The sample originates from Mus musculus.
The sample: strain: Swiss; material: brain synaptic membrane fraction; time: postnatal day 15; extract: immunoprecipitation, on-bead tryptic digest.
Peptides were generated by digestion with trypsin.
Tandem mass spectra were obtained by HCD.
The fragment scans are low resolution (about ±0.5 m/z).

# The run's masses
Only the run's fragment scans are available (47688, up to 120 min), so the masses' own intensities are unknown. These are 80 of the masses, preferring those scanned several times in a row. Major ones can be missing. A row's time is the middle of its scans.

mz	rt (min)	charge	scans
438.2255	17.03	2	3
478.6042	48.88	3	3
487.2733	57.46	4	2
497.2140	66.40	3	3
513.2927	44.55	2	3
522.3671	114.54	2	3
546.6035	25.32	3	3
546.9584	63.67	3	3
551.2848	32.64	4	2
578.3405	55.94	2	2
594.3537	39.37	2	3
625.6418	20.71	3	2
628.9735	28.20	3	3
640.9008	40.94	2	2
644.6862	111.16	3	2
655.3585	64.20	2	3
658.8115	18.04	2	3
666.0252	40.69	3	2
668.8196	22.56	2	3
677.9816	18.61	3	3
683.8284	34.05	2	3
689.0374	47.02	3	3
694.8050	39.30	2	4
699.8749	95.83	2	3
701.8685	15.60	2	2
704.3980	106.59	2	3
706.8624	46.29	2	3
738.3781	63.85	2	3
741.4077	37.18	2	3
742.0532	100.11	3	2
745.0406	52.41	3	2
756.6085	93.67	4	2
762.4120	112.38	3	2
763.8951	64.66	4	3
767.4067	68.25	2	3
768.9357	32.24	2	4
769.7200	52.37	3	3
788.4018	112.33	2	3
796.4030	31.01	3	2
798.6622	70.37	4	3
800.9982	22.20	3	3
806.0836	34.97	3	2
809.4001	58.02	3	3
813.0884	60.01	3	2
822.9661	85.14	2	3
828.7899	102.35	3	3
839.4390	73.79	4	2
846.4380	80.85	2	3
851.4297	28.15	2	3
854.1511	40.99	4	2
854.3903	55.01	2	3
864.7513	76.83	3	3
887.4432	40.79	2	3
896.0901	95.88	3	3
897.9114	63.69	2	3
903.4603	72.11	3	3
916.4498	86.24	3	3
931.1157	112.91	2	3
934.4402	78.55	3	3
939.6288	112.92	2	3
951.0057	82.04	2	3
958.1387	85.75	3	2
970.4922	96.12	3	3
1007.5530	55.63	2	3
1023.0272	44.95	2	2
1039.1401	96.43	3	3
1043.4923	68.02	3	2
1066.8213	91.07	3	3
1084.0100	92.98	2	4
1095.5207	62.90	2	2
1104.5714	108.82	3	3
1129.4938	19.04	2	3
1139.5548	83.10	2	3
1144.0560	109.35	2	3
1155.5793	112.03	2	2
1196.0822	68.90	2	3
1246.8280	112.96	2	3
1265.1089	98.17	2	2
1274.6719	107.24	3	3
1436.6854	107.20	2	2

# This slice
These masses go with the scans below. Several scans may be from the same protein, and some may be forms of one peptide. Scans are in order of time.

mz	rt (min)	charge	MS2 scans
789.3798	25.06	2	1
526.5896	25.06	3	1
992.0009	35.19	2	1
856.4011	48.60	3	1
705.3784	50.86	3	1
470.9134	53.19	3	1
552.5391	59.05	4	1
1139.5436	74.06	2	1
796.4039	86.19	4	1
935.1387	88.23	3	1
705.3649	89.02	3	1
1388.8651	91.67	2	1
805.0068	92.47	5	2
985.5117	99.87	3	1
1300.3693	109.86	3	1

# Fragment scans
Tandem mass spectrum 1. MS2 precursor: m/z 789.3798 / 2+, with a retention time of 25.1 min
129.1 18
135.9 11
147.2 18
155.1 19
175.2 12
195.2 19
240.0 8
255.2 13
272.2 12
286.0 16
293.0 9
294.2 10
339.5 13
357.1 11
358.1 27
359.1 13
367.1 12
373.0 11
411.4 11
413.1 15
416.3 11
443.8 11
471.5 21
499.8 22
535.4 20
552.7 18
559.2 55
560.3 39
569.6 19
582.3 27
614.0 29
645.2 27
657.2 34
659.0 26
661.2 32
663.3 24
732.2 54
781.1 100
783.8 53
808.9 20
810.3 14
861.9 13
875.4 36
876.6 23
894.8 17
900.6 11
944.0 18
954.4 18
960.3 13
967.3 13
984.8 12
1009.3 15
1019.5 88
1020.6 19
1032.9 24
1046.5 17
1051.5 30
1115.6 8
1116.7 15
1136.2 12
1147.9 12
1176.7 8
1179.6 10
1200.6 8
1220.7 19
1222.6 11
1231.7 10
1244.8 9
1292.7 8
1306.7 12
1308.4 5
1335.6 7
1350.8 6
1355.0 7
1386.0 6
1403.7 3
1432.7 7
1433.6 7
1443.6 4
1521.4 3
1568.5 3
Interpretation: SNRGSSDSLDSLSPR
Assignment confidence: 90%
Next best: nothing close
Protein: Neurabin-1 (Ppp1r9a, H3BJD6)
Fragment assignments: 175.2 y1 | 255.2 y2-NH3 | 272.2 y2 | 358.1 b3 | 559.2 y5 | 582.3 y11++ | 657.2 y6-NH3 | 1019.5 b10 | 1020.6 b10 isotope | 1220.7 y12 | 1306.7 b13 | 1403.7 b14

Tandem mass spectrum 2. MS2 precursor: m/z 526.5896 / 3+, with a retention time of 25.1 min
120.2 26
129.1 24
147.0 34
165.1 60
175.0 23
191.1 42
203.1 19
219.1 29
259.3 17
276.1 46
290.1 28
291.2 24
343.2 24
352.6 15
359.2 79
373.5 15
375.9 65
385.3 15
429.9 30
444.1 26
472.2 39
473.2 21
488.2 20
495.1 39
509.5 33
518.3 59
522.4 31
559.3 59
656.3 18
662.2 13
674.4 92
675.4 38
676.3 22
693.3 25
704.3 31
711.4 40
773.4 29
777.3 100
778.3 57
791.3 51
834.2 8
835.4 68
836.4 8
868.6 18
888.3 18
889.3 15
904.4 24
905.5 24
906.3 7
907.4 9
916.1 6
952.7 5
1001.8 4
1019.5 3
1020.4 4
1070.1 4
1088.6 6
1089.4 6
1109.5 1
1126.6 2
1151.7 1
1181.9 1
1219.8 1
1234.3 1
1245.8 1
The same neutral mass as scan 1, at another charge and at about the same time. Shared peaks include scan 1's b10, y1 and y5.
Interpretation: SNRGSSDSLDSLSPR
Assignment confidence: 99%
Next best: nothing close
Protein: Neurabin-1 (Ppp1r9a, H3BJD6)
Fragment assignments: 175.0 y1 | 352.6 b7++ | 359.2 y3 | 385.3 y7-H2O++ | 472.2 y4 | 495.1 y9++ | 559.3 y5 | 656.3 y6-H2O | 674.4 y6 | 675.4 y6 isotope | 693.3 b14-H2O++ | 704.3 b7 | 773.4 b8-H2O | 791.3 b8 | 904.4 b9 | 1019.5 b10 | 1089.4 b11-NH3

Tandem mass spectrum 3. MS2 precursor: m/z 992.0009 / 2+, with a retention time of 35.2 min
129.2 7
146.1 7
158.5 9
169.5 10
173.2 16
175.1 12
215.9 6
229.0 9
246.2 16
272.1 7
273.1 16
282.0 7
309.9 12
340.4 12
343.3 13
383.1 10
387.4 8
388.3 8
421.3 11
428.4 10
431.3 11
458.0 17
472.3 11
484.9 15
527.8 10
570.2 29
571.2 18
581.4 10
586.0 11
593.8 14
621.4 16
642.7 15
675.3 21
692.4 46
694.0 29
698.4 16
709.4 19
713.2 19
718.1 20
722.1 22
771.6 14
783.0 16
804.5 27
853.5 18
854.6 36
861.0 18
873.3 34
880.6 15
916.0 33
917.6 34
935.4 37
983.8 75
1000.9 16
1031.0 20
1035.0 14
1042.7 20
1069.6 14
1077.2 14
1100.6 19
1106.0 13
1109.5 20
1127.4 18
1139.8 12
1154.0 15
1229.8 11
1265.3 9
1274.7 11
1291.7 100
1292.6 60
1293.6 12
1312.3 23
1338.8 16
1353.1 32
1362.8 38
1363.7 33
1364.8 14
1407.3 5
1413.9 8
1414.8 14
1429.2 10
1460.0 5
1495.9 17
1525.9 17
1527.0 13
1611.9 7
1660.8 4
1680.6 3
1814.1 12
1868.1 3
Interpretation: KNNTYAPTATSYTPNLAR
Assignment confidence: 90%
Next best: nothing close
Protein: Gamma-aminobutyric acid receptor subunit alpha-1 (Gabra1, P62812)
Fragment assignments: 175.1 y1 | 246.2 y2 | 458.0 b4 | 570.2 y5 | 621.4 b5 | 675.3 b6-NH3 | 692.4 b6 | 873.3 b8-NH3 | 1274.7 y12-NH3 | 1291.7 y12 | 1292.6 y12 isotope | 1362.8 y13 | 1363.7 y13 isotope | 1413.9 b13 | 1525.9 y14 | 1527.0 y14 isotope

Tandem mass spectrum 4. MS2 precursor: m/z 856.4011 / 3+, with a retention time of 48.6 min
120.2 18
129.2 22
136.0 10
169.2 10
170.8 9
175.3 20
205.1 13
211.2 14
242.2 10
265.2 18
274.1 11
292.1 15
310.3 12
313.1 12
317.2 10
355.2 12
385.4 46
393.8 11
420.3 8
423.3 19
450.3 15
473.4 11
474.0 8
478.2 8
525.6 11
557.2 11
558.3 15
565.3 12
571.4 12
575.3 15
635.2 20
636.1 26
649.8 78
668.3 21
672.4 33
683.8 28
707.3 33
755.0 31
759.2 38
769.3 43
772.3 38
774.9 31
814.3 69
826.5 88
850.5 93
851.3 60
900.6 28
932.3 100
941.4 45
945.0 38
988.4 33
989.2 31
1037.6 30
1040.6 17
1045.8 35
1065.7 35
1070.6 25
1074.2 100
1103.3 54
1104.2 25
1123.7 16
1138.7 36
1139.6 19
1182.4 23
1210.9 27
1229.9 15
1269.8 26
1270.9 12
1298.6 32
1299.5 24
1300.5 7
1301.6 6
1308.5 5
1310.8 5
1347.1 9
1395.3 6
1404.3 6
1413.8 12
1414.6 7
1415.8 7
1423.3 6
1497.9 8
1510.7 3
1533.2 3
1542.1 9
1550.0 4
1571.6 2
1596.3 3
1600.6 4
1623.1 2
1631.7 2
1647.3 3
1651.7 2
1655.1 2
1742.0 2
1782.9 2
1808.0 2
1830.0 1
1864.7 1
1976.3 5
Interpretation: FGSADNIAHLKDPMEDGPPEEAAR
Assignment confidence: 99%
Next best: nothing close
Protein: Transmembrane and coiled-coil domains protein 2 (Tmcc2, Q80W04)
Fragment assignments: 120.2 imm. F | 175.3 y1 | 205.1 b2 | 274.1 b3-H2O | 292.1 b3 | 317.2 y3 | 385.4 y7++ | 450.3 a5 or b13-H2O+++ | 478.2 b5 | 557.2 y5-H2O | 558.3 y5-NH3 | 575.3 y5 | 635.2 b12++ | 649.8 y12++ | 672.4 y6 | 683.8 b13++ | 707.3 y13++ | 769.3 y7 | 774.9 b22+++ | 814.3 b15++ | 826.5 y8 | 850.5 precursor-H2O+++ | 932.3 y17++ | 941.4 y9 | 988.4 y18++ | 1045.8 y19++ | 1070.6 y10 | 1103.3 y20++ | 1138.7 y21++ | 1182.4 y22++ | 1210.9 y23++ | 1269.8 b12 | 1270.9 b12 isotope | 1298.6 y12 | 1299.5 y12 isotope | 1413.8 y13 | 1414.6 y13 isotope | 1497.9 b14

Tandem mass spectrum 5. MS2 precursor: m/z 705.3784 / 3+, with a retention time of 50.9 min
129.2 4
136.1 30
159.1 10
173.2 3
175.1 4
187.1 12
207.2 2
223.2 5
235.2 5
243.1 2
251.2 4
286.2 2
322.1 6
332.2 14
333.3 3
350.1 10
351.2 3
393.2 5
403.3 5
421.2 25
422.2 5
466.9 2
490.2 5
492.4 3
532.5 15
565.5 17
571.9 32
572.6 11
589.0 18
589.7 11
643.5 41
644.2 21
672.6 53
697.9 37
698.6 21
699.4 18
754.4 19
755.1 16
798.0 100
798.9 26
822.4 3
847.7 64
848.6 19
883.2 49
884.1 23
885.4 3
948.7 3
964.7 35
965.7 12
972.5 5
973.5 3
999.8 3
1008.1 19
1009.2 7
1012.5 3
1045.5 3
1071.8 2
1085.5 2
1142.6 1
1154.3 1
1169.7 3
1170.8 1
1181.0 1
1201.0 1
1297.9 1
Interpretation: VSYAVSLHDLPARPTAFNR
Assignment confidence: 99%
Next best: nothing close
Protein: Transmembrane and coiled-coil domains protein 2 (Tmcc2, Q80W04)
Fragment assignments: 136.1 imm. Y | 159.1 a2 | 175.1 y1 | 187.1 b2 | 322.1 a3 | 332.2 b3-H2O | 350.1 b3 | 351.2 b3 isotope | 393.2 a4 | 403.3 b4-H2O | 421.2 b4 | 422.2 b4 isotope | 466.9 y8++ | 490.2 y4-NH3 | 532.5 y14+++ | 565.5 y15+++ | 571.9 y10++ | 589.0 y16+++ | 643.5 y17+++ | 672.6 y18+++ | 697.9 y12++ | 754.4 y13++ or b14++ | 798.0 y14++ | 847.7 y15++ | 883.2 y16++ | 964.7 y17++ | 972.5 b9 | 973.5 b9 isotope | 1008.1 y18++ | 1085.5 b10 | 1142.6 y10

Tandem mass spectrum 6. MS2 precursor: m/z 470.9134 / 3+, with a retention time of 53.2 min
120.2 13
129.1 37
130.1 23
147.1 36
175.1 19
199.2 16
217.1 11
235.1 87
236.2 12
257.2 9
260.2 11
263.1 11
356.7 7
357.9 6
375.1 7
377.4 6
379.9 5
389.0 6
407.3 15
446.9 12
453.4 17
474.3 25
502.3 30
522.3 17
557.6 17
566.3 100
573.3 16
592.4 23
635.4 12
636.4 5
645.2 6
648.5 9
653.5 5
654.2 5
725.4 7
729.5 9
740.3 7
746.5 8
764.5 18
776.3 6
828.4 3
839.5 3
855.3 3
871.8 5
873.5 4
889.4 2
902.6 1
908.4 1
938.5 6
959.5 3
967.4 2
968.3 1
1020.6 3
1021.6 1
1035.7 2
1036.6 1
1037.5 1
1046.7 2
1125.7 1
Interpretation: DFQQKELDFIK
Assignment confidence: 99%
Next best: nothing close
Protein: Neurabin-1 (Ppp1r9a, H3BJD6)
Fragment assignments: 120.2 imm. F | 129.1 y1-H2O | 147.1 y1 | 235.1 a2 | 260.2 y2 | 263.1 b2 | 389.0 b6++ | 407.3 y3 | 446.9 y7++ | 522.3 y4 | 635.4 y5 | 636.4 y5 isotope | 648.5 y10++ | 746.5 y6-H2O | 764.5 y6 | 776.3 b6 | 889.4 b7 | 1020.6 y8 | 1021.6 y8 isotope

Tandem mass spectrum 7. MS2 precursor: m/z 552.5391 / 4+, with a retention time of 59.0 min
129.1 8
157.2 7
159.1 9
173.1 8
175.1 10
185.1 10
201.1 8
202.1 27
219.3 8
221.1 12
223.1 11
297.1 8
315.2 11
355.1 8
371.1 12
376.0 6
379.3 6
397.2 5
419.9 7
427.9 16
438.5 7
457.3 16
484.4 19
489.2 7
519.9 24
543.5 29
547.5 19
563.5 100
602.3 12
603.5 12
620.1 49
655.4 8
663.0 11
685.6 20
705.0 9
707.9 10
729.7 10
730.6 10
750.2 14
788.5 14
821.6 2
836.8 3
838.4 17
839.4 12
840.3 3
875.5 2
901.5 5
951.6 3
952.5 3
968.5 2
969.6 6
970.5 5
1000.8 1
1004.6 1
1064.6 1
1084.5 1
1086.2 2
Interpretation: GAHLTTQEMLSALASHIRDR
Assignment confidence: 99%
Next best: nothing close
Protein: Large ribosomal subunit protein mL53 (Mrpl53, Q9D1H8)
Fragment assignments: 129.1 b2 | 157.2 y1-H2O | 175.1 y1 | 355.1 b7++ | 376.0 y10+++ | 379.3 b4 | 419.9 b8++ | 427.9 y7++ | 457.3 y12+++ | 484.4 y8++ | 519.9 y9++ | 563.5 y10++ | 620.1 y11++ | 685.6 y12++ | 750.2 y13++ | 838.4 b8 | 839.4 b8 isotope | 969.6 b9

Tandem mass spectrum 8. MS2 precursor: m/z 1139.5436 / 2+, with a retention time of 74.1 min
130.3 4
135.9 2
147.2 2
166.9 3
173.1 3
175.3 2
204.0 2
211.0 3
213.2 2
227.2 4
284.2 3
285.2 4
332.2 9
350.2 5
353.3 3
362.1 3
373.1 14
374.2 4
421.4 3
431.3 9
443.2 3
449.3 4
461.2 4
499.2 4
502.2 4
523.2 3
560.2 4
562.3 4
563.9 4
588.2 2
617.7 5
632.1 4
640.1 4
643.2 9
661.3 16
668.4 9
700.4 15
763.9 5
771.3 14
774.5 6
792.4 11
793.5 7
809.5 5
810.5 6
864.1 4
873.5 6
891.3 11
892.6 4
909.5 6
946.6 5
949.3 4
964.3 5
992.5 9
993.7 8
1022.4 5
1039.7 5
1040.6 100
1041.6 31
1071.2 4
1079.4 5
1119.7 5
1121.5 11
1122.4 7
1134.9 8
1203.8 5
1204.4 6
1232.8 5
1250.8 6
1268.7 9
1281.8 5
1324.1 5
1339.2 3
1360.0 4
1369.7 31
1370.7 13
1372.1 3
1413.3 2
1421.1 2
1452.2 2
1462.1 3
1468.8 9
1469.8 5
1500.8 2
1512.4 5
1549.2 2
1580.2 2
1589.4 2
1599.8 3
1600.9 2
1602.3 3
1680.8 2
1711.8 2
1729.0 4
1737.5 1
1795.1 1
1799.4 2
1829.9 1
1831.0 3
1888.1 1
Interpretation: TFTVTEMVTEVPGDAPTEPEK
Assignment confidence: 99%
Next best: nothing close
Protein: Immunoglobulin G-binding protein G (spg, P06654, Streptococcus sp.), a common contaminant
Fragment assignments: 147.2 y1 | 332.2 b3-H2O | 350.2 b3 | 373.1 y3 | 374.2 y3 isotope | 421.4 a4 | 431.3 b4-H2O | 449.3 b4 | 502.2 y4 | 661.3 b6-H2O | 700.4 y6 | 771.3 y7 | 792.4 b7-H2O | 793.5 b7-H2O isotope | 810.5 b7 | 891.3 b8-H2O | 909.5 b8 | 992.5 b9-H2O | 1040.6 y10 | 1041.6 y10 isotope | 1121.5 b10-H2O | 1122.4 b10-H2O isotope | 1268.7 y12 | 1369.7 y13 | 1370.7 y13 isotope | 1468.8 y14 | 1469.8 y14 isotope | 1599.8 y15 | 1600.9 y15 isotope | 1711.8 y16-NH3 | 1729.0 y16 | 1829.9 y17

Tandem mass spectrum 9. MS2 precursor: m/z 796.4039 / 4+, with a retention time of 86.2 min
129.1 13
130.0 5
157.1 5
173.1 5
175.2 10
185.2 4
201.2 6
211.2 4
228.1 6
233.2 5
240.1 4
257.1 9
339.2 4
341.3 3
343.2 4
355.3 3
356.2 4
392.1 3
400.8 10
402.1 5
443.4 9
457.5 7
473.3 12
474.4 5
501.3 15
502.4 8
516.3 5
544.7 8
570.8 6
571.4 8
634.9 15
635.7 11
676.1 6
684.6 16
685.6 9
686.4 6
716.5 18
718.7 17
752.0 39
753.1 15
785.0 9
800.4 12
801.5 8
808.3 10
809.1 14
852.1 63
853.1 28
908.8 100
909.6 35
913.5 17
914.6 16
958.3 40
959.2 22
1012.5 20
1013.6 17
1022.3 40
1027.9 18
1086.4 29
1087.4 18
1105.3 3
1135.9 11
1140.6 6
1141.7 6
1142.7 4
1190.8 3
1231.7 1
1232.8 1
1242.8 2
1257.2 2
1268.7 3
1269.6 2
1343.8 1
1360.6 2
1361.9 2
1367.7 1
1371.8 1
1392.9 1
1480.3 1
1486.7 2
Interpretation: KPSETQELVQQVLSLATQDSDNPDLRDR
Assignment confidence: 99%
Next best: nothing close
Protein: AP-2 complex subunit beta (Ap2b1, Q9DBG3)
Fragment assignments: 175.2 y1 | 400.8 b7++ | 443.4 y7++ | 457.5 b8++ | 570.8 b10++ | 634.9 b11++ | 684.6 b12++ | 716.5 y12++ | 752.0 y13++ | 800.4 b7 | 801.5 b7 isotope | 808.3 y14++ | 852.1 y15++ | 908.8 y16++ | 913.5 b8 | 958.3 y17++ | 1012.5 b9 | 1022.3 y18++ | 1086.4 y19++ | 1135.9 y20++ | 1140.6 b10 | 1268.7 b11 | 1269.6 b11 isotope | 1367.7 b12

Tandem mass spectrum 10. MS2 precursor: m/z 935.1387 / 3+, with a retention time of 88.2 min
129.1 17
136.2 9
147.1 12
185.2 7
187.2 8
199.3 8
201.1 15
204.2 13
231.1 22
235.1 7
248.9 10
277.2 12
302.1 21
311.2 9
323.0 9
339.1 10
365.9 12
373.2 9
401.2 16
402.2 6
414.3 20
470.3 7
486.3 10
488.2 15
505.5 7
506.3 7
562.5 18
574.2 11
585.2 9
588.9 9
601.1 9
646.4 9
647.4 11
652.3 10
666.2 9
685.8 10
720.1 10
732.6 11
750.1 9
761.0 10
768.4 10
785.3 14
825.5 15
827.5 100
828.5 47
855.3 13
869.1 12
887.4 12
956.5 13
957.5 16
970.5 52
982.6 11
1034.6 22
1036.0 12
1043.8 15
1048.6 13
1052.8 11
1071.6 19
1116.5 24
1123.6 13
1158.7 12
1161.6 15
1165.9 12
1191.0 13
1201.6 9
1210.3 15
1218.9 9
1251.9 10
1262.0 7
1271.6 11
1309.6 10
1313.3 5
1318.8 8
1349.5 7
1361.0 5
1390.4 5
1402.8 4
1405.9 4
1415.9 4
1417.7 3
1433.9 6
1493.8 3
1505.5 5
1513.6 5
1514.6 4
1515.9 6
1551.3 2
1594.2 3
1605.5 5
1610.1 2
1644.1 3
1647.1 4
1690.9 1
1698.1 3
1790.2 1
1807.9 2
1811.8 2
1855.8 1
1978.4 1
Interpretation: TEAVSPTVSQLSAVFENSEPPGALTSGK
Assignment confidence: 99%
Next best: nothing close
Protein: Neurabin-1 (Ppp1r9a, H3BJD6)
Fragment assignments: 129.1 y1-H2O | 147.1 y1 | 204.2 y2 | 231.1 b2 | 302.1 b3 | 365.9 y8++ | 373.2 a4 | 401.2 b4 | 414.3 y9++ | 470.3 b5-H2O | 488.2 b5 | 505.5 y5 | 585.2 b6 | 685.8 b14++ | 785.3 b8 | 827.5 y9 | 828.5 y9 isotope | 956.5 y10 | 957.5 y19-H2O++ | 982.6 b10-H2O | 1043.8 y11 | 1158.7 y23++ | 1251.9 y25++ | 1271.6 b13 | 1433.9 y14 | 1647.1 b16 | 1690.9 y17

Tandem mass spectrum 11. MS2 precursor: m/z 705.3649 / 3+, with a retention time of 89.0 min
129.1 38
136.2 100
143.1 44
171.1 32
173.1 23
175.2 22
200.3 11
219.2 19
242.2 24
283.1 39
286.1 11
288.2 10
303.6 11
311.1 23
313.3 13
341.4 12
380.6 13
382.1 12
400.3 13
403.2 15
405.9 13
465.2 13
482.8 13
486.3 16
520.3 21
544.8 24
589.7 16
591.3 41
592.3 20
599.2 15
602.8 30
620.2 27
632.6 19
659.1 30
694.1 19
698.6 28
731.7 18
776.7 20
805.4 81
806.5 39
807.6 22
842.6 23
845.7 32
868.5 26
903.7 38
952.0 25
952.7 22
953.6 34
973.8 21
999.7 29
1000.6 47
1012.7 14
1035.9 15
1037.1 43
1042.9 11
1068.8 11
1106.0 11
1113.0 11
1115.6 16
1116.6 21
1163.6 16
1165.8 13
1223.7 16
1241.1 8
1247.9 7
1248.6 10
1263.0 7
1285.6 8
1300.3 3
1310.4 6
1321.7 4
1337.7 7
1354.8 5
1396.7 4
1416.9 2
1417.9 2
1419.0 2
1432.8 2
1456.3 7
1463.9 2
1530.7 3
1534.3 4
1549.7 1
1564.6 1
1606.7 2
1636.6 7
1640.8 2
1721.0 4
Interpretation: GIAVDKNGLMYFVDATMIR
Assignment confidence: 99%
Next best: nothing close
Protein: Teneurin-2 (Tenm2, Q9WTS5)
Fragment assignments: 136.2 imm. Y | 143.1 a2 | 171.1 b2 | 175.2 y1 | 242.2 b3 | 288.2 y2 | 313.3 a4 | 341.4 b4 | 403.2 y7++ | 520.3 y4 | 591.3 y5 | 592.3 y5 isotope | 805.4 y7 | 806.5 y7 isotope | 868.5 b9 | 952.7 y8 | 999.7 b10 | 1115.6 y9 | 1416.9 y12 | 1417.9 y12 isotope | 1530.7 y13 | 1640.8 y14-H2O

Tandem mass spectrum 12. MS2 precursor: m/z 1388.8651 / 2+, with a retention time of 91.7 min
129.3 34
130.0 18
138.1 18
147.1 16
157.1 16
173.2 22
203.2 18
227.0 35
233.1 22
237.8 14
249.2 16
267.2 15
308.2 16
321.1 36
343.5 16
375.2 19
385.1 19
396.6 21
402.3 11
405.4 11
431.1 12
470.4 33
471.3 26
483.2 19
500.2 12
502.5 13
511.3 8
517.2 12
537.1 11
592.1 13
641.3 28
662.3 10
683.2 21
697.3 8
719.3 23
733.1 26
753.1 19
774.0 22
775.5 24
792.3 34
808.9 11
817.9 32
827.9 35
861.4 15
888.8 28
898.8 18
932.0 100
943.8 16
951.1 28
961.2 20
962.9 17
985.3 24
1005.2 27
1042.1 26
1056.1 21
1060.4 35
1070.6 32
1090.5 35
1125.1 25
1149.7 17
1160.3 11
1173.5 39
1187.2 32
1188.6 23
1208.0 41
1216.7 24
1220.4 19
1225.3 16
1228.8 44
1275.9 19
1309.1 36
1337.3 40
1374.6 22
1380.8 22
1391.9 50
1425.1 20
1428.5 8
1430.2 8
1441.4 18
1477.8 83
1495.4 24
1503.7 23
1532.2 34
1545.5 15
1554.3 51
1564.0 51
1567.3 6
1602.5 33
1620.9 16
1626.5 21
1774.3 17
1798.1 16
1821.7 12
Interpretation: none found

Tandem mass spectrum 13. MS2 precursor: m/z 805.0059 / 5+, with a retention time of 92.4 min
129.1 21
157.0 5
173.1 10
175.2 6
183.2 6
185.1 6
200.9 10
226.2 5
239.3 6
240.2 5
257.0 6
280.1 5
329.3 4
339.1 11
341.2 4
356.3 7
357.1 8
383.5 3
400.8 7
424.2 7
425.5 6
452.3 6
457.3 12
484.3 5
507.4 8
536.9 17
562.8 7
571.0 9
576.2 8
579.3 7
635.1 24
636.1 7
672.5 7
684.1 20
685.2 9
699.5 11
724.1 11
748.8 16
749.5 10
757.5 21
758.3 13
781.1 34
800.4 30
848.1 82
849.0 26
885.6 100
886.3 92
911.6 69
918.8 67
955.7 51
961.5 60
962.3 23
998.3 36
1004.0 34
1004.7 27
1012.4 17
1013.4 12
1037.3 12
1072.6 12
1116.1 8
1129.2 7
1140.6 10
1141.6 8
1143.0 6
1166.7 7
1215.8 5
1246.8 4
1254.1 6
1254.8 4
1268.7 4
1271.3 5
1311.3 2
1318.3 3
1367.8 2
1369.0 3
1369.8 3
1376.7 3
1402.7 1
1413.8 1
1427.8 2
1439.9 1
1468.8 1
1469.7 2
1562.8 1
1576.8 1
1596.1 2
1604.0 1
Relative to scan 9, this peptide measures about 838.41 Da heavier. Recurring here: that scan's b8++, b9, b10, b10++, b11, b11++, b12 and y1. Moved by the same mass, divided by the ion's charge: that scan's y15++ to 1271.3 (y21++ here).
Interpretation: KPSETQELVQQVLSLATQDSDNPDLRDRGYIYWR
Assignment confidence: 98%
Next best: nothing close
Protein: AP-2 complex subunit beta (Ap2b1, Q9DBG3)
Fragment assignments: 175.2 y1 | 226.2 b2 | 424.2 b4-H2O | 457.3 b8++ | 571.0 b10++ | 635.1 b11++ | 699.5 y10++ | 724.1 y17+++ | 781.1 y19+++ | 800.4 y5 or b7 | 848.1 y21+++ | 885.6 y22+++ | 918.8 y23+++ | 961.5 y24+++ | 1004.0 y25+++ | 1012.4 b9 | 1140.6 b10 | 1141.6 b10 isotope | 1268.7 b11 | 1271.3 y21++ | 1367.8 b12

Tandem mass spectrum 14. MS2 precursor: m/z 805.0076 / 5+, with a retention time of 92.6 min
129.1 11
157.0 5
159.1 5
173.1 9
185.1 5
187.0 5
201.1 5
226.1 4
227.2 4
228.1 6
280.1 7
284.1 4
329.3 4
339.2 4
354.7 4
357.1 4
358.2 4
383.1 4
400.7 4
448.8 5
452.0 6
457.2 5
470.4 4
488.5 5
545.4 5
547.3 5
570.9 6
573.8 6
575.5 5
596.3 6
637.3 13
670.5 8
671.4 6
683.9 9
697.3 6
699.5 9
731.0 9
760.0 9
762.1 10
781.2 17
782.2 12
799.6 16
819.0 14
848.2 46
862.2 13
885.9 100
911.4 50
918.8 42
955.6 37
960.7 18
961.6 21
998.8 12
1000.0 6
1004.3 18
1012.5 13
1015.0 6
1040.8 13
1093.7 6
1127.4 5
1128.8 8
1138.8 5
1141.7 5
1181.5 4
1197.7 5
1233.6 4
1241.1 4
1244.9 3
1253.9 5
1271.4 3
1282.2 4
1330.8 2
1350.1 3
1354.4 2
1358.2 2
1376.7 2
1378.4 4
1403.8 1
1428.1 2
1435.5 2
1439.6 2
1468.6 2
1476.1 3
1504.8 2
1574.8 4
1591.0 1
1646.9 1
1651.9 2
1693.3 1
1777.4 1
The same precursor as scan 13 and at about the same time. Shared peaks include scan 13's y10++, y19+++, y21++, y21+++, y22+++, y23+++, y24+++ and y25+++.
Interpretation: KPSETQELVQQVLSLATQDSDNPDLRDRGYIYWR
Assignment confidence: 98%
Next best: nothing close
Protein: AP-2 complex subunit beta (Ap2b1, Q9DBG3)
Fragment assignments: 159.1 imm. W | 226.1 b2 | 457.2 b8++ | 570.9 b10++ | 637.3 y4 | 699.5 y10++ | 781.2 y19+++ | 819.0 y20+++ | 848.2 y21+++ | 885.9 y22+++ | 918.8 y23+++ | 955.6 y24-H2O+++ or y24-NH3+++ | 961.6 y24+++ | 1004.3 y25+++ | 1012.5 b9 | 1271.4 y21++ | 1504.8 b27++

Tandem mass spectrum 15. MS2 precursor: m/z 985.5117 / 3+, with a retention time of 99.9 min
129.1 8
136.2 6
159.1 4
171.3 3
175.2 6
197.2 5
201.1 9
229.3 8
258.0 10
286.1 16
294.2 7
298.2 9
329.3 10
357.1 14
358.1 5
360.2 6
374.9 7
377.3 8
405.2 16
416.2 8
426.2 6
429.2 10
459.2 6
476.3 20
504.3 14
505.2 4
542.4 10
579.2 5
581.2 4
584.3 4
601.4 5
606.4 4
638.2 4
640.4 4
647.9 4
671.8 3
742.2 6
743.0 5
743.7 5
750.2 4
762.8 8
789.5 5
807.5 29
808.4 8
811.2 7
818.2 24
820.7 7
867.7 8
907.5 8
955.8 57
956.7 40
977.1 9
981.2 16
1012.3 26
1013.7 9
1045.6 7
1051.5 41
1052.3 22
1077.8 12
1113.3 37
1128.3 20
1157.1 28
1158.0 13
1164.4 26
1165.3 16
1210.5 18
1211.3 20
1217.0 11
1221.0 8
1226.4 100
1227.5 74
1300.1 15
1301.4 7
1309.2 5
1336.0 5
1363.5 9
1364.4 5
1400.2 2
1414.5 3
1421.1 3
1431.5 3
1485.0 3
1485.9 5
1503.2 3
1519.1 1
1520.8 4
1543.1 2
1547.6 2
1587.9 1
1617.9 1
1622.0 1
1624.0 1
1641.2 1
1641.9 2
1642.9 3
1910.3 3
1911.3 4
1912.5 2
Interpretation: VEGAFPVTMLPGDGVGPELMHAVKEVFK
Assignment confidence: 99%
Next best: nothing close
Protein: Isocitrate dehydrogenase [NAD] subunit, mitochondrial (Idh3b, Q91VA7)
Fragment assignments: 129.1 y1-H2O | 197.2 y3++ | 201.1 a2 | 229.3 b2 | 258.0 a3 | 286.1 b3 | 294.2 y2 | 329.3 a4 | 357.1 b4 | 358.1 b4 isotope | 476.3 a5 | 504.3 b5 | 955.8 y18++ | 1012.3 y19++ | 1045.6 b10 | 1077.8 y20++ | 1128.3 y21++ | 1217.0 b24++ or y23-H2O++ | 1226.4 y23++ | 1300.1 y24++ | 1363.5 y26++

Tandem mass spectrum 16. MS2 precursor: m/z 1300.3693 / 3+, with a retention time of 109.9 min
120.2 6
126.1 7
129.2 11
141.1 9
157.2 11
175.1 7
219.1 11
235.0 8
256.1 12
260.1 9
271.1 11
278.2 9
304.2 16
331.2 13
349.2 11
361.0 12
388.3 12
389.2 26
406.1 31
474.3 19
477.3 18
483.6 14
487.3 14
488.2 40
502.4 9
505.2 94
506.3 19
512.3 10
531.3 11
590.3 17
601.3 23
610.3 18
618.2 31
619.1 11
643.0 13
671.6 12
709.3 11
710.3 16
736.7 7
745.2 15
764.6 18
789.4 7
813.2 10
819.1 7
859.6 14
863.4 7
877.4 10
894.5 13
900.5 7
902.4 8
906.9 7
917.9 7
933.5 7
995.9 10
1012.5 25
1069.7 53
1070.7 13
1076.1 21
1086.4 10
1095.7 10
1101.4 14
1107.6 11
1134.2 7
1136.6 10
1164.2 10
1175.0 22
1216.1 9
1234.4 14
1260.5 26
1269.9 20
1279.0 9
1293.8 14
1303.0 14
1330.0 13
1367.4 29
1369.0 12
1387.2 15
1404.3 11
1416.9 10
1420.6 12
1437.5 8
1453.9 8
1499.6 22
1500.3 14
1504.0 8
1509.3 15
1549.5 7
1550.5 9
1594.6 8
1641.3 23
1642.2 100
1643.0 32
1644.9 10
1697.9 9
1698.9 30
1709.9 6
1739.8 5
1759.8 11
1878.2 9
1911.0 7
Interpretation: NSFGVIPSTPLAIHTPLMPNQSIDVSLPLNTLGPVMK
Assignment confidence: 90%
Next best: nothing close
Protein: AP-2 complex subunit beta (Ap2b1, Q9DBG3)
Fragment assignments: 120.2 imm. F | 129.2 y1-H2O | 175.1 b3++ | 260.1 y2-H2O | 278.2 y2 | 331.2 b3-H2O | 349.2 b3 | 389.2 b4-NH3 | 406.1 b4 | 474.3 y4 | 477.3 a5 | 488.2 b5-NH3 | 505.2 b5 | 506.3 b5 isotope | 531.3 y5 | 590.3 a6 | 601.3 b6-NH3 | 618.2 b6 | 619.1 b6 isotope | 859.6 y8 | 1012.5 y19++ | 1069.7 y10 | 1070.7 y10 isotope | 1134.2 y21++ | 1416.9 b14-H2O | 1549.5 y29++ | 1641.3 y31++ | 1697.9 y32++

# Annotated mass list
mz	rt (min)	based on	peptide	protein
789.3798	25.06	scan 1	SNRGSSDSLDSLSPR	Ppp1r9a
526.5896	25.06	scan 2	SNRGSSDSLDSLSPR	Ppp1r9a
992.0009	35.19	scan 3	KNNTYAPTATSYTPNLAR	Gabra1
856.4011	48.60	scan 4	FGSADNIAHLKDPMEDGPPEEAAR	Tmcc2
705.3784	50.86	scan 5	VSYAVSLHDLPARPTAFNR	Tmcc2
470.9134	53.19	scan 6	DFQQKELDFIK	Ppp1r9a
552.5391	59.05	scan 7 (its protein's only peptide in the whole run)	GAHLTTQEMLSALASHIRDR	Mrpl53 (rests on one peptide)
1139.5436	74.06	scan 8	TFTVTEMVTEVPGDAPTEPEK	spg of Streptococcus sp., a contaminant
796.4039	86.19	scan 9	KPSETQELVQQVLSLATQDSDNPDLRDR	Ap2b1
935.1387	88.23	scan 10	TEAVSPTVSQLSAVFENSEPPGALTSGK	Ppp1r9a
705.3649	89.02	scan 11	GIAVDKNGLMYFVDATMIR	Tenm2
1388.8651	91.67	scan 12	unknown	-
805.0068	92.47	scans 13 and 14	KPSETQELVQQVLSLATQDSDNPDLRDRGYIYWR	Ap2b1
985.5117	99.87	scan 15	VEGAFPVTMLPGDGVGPELMHAVKEVFK	Idh3b
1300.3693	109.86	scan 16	NSFGVIPSTPLAIHTPLMPNQSIDVSLPLNTLGPVMK	Ap2b1

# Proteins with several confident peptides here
- Scans 1, 2, 6 and 10: 3 peptides of Neurabin-1 (Ppp1r9a, H3BJD6). These scans cover residues 180-222 and 774-784 of its 1292 residues.
- Scans 4 and 5: 2 peptides of Transmembrane and coiled-coil domains protein 2 (Tmcc2, Q80W04). These scans cover residues 132-150 and 433-456 of its 706 residues.
- Scans 9, 13, 14 and 16: 3 peptides of AP-2 complex subunit beta (Ap2b1, Q9DBG3). These scans cover residues 495-528 and 760-796 of its 937 residues.